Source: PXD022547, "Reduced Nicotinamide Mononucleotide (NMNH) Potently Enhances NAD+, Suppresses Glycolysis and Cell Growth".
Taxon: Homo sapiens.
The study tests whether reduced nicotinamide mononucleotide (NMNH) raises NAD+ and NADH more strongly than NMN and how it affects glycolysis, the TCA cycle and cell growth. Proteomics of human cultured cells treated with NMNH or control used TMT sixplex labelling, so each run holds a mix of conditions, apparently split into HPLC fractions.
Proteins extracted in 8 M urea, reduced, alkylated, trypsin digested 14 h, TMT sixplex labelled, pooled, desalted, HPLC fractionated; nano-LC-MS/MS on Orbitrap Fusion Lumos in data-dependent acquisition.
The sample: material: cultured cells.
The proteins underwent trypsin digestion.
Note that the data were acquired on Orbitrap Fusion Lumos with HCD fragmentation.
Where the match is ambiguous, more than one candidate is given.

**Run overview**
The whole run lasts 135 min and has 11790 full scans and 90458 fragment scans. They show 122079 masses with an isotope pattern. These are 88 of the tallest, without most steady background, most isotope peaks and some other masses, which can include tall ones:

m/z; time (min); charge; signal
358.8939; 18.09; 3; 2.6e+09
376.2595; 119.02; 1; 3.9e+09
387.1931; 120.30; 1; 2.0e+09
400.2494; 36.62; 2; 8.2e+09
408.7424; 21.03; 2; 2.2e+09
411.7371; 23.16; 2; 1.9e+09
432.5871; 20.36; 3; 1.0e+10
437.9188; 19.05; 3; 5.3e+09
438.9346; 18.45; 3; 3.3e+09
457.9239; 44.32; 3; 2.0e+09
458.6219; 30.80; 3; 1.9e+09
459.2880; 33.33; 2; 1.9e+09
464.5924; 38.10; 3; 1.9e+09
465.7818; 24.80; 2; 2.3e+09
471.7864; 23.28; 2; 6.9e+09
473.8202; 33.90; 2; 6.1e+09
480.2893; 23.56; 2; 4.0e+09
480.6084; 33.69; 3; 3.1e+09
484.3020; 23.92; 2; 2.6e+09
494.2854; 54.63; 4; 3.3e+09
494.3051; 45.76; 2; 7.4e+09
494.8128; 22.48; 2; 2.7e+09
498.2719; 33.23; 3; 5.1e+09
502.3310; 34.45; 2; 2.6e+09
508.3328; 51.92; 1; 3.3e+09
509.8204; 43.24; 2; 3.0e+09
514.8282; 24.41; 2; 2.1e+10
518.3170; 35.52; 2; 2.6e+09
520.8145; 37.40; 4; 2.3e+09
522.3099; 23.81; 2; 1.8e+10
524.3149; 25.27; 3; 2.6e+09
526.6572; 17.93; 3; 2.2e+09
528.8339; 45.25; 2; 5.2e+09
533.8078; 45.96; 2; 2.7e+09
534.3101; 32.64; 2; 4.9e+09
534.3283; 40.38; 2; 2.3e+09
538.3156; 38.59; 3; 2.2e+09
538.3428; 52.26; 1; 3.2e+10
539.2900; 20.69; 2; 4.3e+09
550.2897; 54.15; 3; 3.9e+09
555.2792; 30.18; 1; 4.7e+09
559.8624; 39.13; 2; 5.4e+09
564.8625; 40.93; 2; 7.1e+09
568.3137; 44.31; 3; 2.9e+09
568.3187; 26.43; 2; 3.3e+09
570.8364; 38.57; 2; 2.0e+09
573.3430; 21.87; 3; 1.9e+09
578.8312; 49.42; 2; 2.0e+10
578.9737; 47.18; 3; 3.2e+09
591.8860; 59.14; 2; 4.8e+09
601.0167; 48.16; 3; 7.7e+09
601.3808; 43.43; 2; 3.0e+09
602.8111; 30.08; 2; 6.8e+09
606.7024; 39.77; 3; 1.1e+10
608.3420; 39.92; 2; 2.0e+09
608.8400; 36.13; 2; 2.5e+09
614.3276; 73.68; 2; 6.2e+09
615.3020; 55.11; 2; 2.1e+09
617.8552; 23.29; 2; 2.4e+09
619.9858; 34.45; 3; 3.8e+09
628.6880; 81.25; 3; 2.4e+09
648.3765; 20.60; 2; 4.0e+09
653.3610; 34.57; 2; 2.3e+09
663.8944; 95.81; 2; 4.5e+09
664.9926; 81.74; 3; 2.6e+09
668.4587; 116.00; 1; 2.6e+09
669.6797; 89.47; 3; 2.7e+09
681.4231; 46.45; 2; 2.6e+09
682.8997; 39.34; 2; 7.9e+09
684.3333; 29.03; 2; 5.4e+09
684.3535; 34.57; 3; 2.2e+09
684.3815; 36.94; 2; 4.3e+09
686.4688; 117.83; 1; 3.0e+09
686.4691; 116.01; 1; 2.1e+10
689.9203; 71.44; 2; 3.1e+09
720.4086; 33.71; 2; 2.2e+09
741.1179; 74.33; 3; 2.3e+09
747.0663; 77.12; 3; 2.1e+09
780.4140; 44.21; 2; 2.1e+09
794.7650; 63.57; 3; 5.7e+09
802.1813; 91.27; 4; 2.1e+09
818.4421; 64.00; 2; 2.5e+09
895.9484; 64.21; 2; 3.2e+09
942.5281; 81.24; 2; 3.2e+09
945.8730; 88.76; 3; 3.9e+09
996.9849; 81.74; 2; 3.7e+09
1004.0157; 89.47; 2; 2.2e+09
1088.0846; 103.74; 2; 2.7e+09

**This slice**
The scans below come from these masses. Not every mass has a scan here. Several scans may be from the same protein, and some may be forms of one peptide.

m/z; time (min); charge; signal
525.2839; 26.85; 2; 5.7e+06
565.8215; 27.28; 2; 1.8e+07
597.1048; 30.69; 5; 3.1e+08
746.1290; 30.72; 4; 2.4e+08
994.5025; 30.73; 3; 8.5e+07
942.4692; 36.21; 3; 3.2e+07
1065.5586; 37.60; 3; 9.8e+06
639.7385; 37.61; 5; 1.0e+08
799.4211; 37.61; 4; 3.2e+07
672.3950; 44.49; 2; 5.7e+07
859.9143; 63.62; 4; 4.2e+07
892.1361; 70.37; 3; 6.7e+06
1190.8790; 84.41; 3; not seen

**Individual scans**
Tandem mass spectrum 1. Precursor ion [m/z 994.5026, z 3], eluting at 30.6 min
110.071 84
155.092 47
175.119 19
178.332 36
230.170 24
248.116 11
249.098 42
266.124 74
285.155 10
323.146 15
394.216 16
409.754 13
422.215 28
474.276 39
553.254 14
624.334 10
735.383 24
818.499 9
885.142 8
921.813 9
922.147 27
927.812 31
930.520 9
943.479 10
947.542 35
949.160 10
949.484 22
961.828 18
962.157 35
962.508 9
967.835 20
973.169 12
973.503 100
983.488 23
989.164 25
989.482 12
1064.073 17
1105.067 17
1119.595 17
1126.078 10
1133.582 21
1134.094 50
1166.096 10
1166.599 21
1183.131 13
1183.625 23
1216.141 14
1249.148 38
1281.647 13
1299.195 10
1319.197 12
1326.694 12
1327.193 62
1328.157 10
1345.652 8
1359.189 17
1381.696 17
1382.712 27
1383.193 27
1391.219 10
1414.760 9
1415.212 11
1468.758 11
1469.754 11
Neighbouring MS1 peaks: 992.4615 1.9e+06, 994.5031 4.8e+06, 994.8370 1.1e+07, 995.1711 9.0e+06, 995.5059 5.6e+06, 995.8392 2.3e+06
Matched peaks: 175.119 (y1), 818.499 (y5), 409.754 (y5^2), 947.542 (y6), 474.276 (y6^2), 1119.595 (y8), 1468.758 (y11), 266.124 (b2), 323.146 (b3), 422.215 (b4), 553.254 (b5), 930.520 (y6-NH3), 962.508 (y13-NH3^2), 248.116 (b2-H2O), 249.098 (b2-NH3), 1381.696 (b11-NH3), 394.216 (a4), 973.169 (parent-CH4SO^3), 285.155 (QGV internal), 110.071 (Imm-H), 230.170 (intact tag), 1469.754 (y11+i)
Sequences that fit:
- HQGVMVGM[Oxidation]GQK[TMT6plex]DSYVGDEAQSK[TMT6plex]R	0.90

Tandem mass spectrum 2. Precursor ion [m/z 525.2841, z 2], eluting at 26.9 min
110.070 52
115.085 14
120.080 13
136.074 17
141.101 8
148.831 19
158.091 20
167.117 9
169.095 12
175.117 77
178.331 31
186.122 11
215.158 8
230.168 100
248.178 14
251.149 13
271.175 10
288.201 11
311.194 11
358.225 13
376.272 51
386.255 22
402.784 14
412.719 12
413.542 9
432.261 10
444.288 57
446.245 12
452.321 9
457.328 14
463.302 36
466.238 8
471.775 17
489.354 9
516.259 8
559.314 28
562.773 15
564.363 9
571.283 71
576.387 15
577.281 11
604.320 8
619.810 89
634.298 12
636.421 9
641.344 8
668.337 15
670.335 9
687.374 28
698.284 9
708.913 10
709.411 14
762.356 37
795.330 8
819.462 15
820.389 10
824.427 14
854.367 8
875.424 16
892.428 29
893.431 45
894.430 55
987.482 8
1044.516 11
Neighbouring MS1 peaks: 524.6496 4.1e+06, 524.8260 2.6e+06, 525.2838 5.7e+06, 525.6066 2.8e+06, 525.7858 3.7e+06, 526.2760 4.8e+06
Matched peaks: 175.117 (y1), 288.201 (y2), 604.320 (y5), 446.245 (b2), 577.281 (b3), 634.298 (b4), 762.356 (b5), 158.091 (y1-NH3), 271.175 (y2-NH3), 230.168 (intact tag)
Sequences that fit:
- [TMT6plex]-SEMGQLR	0.90

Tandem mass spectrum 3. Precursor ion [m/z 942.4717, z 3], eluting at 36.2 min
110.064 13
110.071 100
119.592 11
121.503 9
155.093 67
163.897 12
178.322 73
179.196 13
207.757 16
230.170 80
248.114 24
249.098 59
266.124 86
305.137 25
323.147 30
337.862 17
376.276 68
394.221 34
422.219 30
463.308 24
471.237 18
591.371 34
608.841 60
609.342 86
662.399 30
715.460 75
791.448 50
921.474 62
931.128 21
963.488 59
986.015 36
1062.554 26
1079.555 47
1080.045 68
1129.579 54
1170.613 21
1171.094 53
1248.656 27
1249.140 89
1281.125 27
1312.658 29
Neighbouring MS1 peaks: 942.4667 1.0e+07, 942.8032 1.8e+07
Against scan 1, the neutral mass is about 156.09 Da lighter. The peaks in common include scan 1's b2, b3 and b4. Shifted by that mass: scan 1's y5 to 662.399 (y4 here), y6 to 791.448 (y5 here), y8 to 963.488 (y7 here), y11 to 1312.658 (y10 here).
Matched peaks: 376.276 (y1), 463.308 (y2), 591.371 (y3), 662.399 (y4), 791.448 (y5), 963.488 (y7), 1062.554 (y8), 1312.658 (y10), 1079.555 (y16^2), 266.124 (b2), 323.147 (b3), 422.219 (b4), 248.114 (b2-H2O), 249.098 (b2-NH3), 305.137 (b3-H2O), 394.221 (a4), 110.071 (Imm-H), 230.170 (intact tag)
Sequences that fit:
- HQGVM[Oxidation]VGMGQK[TMT6plex]DSYVGDEAQSK[TMT6plex]	0.80
- HQGVMVGM[Oxidation]GQK[TMT6plex]DSYVGDEAQSK[TMT6plex]	0.15
Localization is not certain.

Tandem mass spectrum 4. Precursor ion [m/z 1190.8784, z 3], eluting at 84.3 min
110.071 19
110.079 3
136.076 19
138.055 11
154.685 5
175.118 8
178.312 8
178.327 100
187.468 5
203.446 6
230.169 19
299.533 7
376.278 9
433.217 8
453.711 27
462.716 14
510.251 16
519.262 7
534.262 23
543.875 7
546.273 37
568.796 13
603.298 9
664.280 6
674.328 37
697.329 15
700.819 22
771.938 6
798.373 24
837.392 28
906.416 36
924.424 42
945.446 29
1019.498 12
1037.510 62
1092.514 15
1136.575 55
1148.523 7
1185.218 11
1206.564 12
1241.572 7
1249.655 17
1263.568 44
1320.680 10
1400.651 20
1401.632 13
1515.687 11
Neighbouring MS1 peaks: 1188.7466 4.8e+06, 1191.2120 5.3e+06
Matched peaks: 175.118 (y1), 433.217 (y5), 534.262 (y6), 697.329 (y7), 798.373 (y8), 945.446 (y9), 1092.514 (y10), 1206.564 (y11), 1263.568 (y12), 1400.651 (y13), 700.819 (y13^2), 1515.687 (y14), 546.273 (b3), 603.298 (b4), 674.328 (b5), 837.392 (b6), 924.424 (b7), 1037.510 (b8), 1136.575 (b9), 1249.655 (b10), 1320.680 (b11), 906.416 (b7-H2O), 1019.498 (b8-H2O), 1185.218 (parent-NH3^3), 110.071 (Imm-H), 136.076 (Imm-Y), 230.169 (intact tag)
Sequences that fit:
- [TMT6plex]-SNDGAYSLVLAGGYEDDVDHGNFFTYTGSGGR	0.99

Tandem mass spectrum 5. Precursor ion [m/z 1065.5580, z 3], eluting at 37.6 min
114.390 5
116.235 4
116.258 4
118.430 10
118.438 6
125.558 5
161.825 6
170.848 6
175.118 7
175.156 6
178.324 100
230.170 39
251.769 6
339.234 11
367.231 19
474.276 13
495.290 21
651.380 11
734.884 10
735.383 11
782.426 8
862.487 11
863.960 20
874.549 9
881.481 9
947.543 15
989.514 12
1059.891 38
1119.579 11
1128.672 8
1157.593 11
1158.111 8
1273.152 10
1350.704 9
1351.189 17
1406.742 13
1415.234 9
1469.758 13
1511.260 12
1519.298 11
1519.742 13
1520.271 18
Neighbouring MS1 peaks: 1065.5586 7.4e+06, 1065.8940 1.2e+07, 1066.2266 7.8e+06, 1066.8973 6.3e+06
Against scan 1, this peptide measures about 213.17 Da heavier. Recurring here: scan 1's y1, y6, y6^2 and y8.
Matched peaks: 175.118 (y1), 947.543 (y6), 474.276 (y6^2), 1119.579 (y8), 734.884 (y11^2), 1157.593 (y17^2), 1350.704 (y21^2), 367.231 (b1), 495.290 (b2), 651.380 (b4), 782.426 (b5), 881.481 (b6), 863.960 (b12^2), 339.234 (a1), 1059.891 (parent-NH3^3), 230.170 (intact tag), 735.383 (y11^2+i)
Sequences that fit:
- [TMT6plex]-HQGVMVGMGQK[TMT6plex]DSYVGDEAQSK[TMT6plex]R	0.90

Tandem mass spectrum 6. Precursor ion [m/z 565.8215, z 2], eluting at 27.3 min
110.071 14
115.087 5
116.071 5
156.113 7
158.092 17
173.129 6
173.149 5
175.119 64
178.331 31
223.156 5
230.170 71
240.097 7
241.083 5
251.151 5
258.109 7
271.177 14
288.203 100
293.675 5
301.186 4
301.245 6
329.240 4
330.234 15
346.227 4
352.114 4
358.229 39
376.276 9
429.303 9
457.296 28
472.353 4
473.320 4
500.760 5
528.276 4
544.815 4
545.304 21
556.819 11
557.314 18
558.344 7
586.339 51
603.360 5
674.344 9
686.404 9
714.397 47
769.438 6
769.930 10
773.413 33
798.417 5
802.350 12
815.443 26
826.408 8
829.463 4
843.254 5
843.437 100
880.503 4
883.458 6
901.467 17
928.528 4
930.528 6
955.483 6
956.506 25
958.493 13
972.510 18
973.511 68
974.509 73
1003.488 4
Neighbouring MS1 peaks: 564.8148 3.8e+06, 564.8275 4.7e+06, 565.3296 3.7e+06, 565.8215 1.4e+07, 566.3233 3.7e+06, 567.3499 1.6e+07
Matched peaks: 175.119 (y1), 288.203 (y2), 545.304 (y4), 674.344 (y5), 773.413 (y6), 358.229 (b1), 457.296 (b2), 586.339 (b3), 714.397 (b4), 843.437 (b5), 158.092 (y1-NH3), 271.177 (y2-NH3), 528.276 (y4-NH3), 826.408 (b5-NH3), 330.234 (a1), 429.303 (a2), 558.344 (a3), 686.404 (a4), 815.443 (a5), 556.819 (parent-H2O^2), 240.097 (EQ-H2O internal), 258.109 (EQ internal), 230.170 (intact tag)
Sequences that fit:
- [TMT6plex]-QVEQELR	0.99

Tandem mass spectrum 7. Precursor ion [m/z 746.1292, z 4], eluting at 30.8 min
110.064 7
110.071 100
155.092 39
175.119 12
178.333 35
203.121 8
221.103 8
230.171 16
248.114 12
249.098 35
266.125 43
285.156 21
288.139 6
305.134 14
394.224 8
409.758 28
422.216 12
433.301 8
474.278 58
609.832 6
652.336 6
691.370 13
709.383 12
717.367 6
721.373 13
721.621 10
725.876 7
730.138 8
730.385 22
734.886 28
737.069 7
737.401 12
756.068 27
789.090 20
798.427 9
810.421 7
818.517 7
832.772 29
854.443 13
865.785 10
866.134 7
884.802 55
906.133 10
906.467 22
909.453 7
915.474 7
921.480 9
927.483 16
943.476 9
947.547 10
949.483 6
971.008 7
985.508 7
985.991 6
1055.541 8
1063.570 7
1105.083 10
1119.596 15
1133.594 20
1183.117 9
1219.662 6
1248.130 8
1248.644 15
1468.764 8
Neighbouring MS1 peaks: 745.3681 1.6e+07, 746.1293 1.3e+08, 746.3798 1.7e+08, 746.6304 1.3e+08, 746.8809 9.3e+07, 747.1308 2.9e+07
Same neutral mass as scan 1, at another charge and at about the same time. The peaks in common include scan 1's b4, y1, y5, y5^2, y6, y6^2, y8 and y11.
Matched peaks: 175.119 (y1), 818.517 (y5), 409.758 (y5^2), 947.547 (y6), 474.278 (y6^2), 1119.596 (y8), 609.832 (y9^2), 691.370 (y10^2), 1468.764 (y11), 734.886 (y11^2), 1063.570 (y15^2), 709.383 (y15^3), 810.421 (y18^3), 906.133 (y21^3), 266.125 (b2), 422.216 (b4), 725.876 (y11-H2O^2), 248.114 (b2-H2O), 249.098 (b2-NH3), 305.134 (b3-H2O), 394.224 (a4), 285.156 (QGV internal), 288.139 (GVM internal), 110.071 (Imm-H), 230.171 (intact tag), 906.467 (y21^3+i)
Sequences that fit:
- HQGVMVGM[Oxidation]GQK[TMT6plex]DSYVGDEAQSK[TMT6plex]R	0.80
- HQGVM[Oxidation]VGMGQK[TMT6plex]DSYVGDEAQSK[TMT6plex]R	0.15
Localization is not certain.

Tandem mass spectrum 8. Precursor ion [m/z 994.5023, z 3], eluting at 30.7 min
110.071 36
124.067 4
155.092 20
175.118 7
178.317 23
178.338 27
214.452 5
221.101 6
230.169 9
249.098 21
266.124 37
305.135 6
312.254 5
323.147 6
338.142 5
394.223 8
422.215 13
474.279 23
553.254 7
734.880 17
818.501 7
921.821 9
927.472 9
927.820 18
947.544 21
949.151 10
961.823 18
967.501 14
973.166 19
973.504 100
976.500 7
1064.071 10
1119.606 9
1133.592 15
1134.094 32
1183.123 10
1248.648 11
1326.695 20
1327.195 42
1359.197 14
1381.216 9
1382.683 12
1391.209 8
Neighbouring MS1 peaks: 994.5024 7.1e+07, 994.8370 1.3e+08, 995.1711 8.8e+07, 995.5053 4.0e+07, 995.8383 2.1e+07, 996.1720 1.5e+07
Same precursor as scan 1 and at about the same time. The peaks in common include scan 1's b3, b4, b5, y1, y5, y6, y6^2 and y8.
Matched peaks: 175.118 (y1), 818.501 (y5), 947.544 (y6), 474.279 (y6^2), 1119.606 (y8), 734.880 (y11^2), 266.124 (b2), 323.147 (b3), 422.215 (b4), 553.254 (b5), 249.098 (b2-NH3), 305.135 (b3-H2O), 973.166 (parent-CH4SO^3), 110.071 (Imm-H), 230.169 (intact tag)
Sequences that fit:
- HQGVMVGM[Oxidation]GQK[TMT6plex]DSYVGDEAQSK[TMT6plex]R	0.85

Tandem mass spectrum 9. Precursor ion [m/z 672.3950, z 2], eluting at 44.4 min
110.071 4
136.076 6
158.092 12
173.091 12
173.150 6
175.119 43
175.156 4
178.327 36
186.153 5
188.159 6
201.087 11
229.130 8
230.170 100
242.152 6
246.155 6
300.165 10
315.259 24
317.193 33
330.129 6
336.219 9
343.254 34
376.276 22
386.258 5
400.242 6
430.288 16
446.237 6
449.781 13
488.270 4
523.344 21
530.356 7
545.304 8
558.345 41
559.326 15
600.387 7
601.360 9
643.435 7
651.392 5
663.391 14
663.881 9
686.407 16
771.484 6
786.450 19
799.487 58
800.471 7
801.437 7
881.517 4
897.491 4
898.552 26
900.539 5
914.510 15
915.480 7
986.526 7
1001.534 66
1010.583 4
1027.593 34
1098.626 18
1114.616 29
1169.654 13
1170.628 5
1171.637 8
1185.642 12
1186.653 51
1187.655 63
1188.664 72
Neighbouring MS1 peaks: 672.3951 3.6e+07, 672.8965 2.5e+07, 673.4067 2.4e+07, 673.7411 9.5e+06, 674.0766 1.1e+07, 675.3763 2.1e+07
Matched peaks: 175.119 (y1), 246.155 (y2), 317.193 (y3), 446.237 (y4), 545.304 (y5), 786.450 (y7), 914.510 (y8), 1001.534 (y9), 343.254 (b1), 430.288 (b2), 558.345 (b3), 799.487 (b5), 898.552 (b6), 1027.593 (b7), 1098.626 (b8), 1169.654 (b9), 158.092 (y1-NH3), 229.130 (y2-NH3), 300.165 (y3-NH3), 897.491 (y8-NH3), 881.517 (b6-NH3), 1010.583 (b7-NH3), 315.259 (a1), 530.356 (a3), 663.391 (parent-H2O^2), 663.881 (parent-NH3^2), 173.091 (EA-CO internal), 201.087 (EA internal), 242.152 (QL internal), 230.170 (intact tag)
Sequences that fit:
- [TMT6plex]-LSQLQVEAAR	0.99

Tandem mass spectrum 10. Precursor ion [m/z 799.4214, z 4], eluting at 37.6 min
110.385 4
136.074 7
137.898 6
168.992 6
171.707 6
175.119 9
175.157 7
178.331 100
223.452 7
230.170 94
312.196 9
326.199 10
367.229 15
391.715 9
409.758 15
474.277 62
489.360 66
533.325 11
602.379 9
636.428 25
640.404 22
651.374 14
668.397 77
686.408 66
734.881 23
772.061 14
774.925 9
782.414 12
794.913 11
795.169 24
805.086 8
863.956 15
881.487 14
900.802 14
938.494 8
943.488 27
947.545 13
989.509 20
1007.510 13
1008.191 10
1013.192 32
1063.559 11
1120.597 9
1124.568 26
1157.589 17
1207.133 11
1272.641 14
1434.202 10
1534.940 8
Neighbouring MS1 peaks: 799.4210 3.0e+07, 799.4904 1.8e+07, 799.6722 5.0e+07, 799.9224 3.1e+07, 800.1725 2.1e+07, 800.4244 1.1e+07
Same neutral mass as scan 5, at another charge and at about the same time. Shared peaks include that scan's b5, b6, b12^2, y1, y6, y6^2, y11^2 and y17^2.
Matched peaks: 175.119 (y1), 409.758 (y5^2), 947.545 (y6), 474.277 (y6^2), 734.881 (y11^2), 1063.559 (y15^2), 1157.589 (y17^2), 772.061 (y17^3), 1207.133 (y18^2), 805.086 (y18^3), 1272.641 (y19^2), 900.802 (y21^3), 943.488 (y22^3), 367.229 (b1), 651.374 (b4), 326.199 (b4^2), 782.414 (b5), 391.715 (b5^2), 881.487 (b6), 938.494 (b7), 863.956 (b12^2), 1124.568 (b17^2), 1007.510 (b22^3), 602.379 (y3-NH3), 794.913 (parent-H2O^4), 795.169 (parent-NH3^4), 136.074 (Imm-Y), 230.170 (intact tag)
Sequences that fit:
- [TMT6plex]-HQGVMVGMGQK[TMT6plex]DSYVGDEAQSK[TMT6plex]R	0.99

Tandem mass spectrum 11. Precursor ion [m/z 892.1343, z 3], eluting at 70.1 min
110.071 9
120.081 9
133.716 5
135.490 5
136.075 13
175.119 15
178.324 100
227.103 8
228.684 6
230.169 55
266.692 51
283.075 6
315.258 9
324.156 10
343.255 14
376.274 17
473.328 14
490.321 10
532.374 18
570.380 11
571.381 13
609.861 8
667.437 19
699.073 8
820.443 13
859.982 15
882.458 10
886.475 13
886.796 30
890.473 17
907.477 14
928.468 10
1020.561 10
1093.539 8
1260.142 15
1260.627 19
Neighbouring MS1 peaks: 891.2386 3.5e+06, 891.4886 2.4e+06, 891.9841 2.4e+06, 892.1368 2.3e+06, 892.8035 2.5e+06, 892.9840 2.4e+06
Matched peaks: 175.119 (y1), 532.374 (y2), 266.692 (y2^2), 343.255 (b1), 490.321 (b2), 820.443 (b5), 907.477 (b6), 1020.561 (b7), 315.258 (a1), 886.475 (parent-NH3^3), 120.081 (Imm-F), 136.075 (Imm-Y), 230.169 (intact tag)
Sequences that fit:
- [TMT6plex]-IFSQDSLC[Carbamidomethyl]SQENYIIDK[TMT6plex]R	0.90

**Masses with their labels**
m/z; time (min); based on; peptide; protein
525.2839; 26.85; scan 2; [TMT6plex]-SEMGQLR; MACO1
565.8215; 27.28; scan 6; [TMT6plex]-QVEQELR; MACO1
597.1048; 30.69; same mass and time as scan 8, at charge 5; HQGVMVGM[Oxidation]GQK[TMT6plex]DSYVGDEAQSK[TMT6plex]R; ACTG1 (or a close relative)
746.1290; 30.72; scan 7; HQGVMVGM[Oxidation]GQK[TMT6plex]DSYVGDEAQSK[TMT6plex]R (site uncertain); ACTG1 (or a close relative)
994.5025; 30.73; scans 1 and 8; HQGVMVGM[Oxidation]GQK[TMT6plex]DSYVGDEAQSK[TMT6plex]R; ACTG1 (or a close relative)
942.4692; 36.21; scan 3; HQGVM[Oxidation]VGMGQK[TMT6plex]DSYVGDEAQSK[TMT6plex] (site uncertain); ACTG1 (or a close relative)
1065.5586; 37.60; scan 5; [TMT6plex]-HQGVMVGMGQK[TMT6plex]DSYVGDEAQSK[TMT6plex]R; ACTG1 (or a close relative)
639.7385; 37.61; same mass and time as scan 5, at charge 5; [TMT6plex]-HQGVMVGMGQK[TMT6plex]DSYVGDEAQSK[TMT6plex]R; ACTG1 (or a close relative)
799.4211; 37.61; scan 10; [TMT6plex]-HQGVMVGMGQK[TMT6plex]DSYVGDEAQSK[TMT6plex]R; ACTG1 (or a close relative)
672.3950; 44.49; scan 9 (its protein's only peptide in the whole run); [TMT6plex]-LSQLQVEAAR; RBM27 (rests on one peptide)
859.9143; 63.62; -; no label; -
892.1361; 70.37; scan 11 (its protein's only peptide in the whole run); [TMT6plex]-IFSQDSLC[Carbamidomethyl]SQENYIIDK[TMT6plex]R; R3HDM1 (rests on one peptide)
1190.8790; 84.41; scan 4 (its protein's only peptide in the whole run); [TMT6plex]-SNDGAYSLVLAGGYEDDVDHGNFFTYTGSGGR; UHRF1 (rests on one peptide)

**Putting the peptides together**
- Scans 1, 3, 5, 7, 8 and 10: 2 peptides of Actin, cytoplasmic 2 (ACTG1, P63261). These scans cover residues 40-62 of its 375 residues. Each could also come from a close relative.
- Scans 2 and 6: 2 peptides of Macoilin (MACO1, Q8N5G2). These scans cover residues 402-408 and 423-429 of its 664 residues.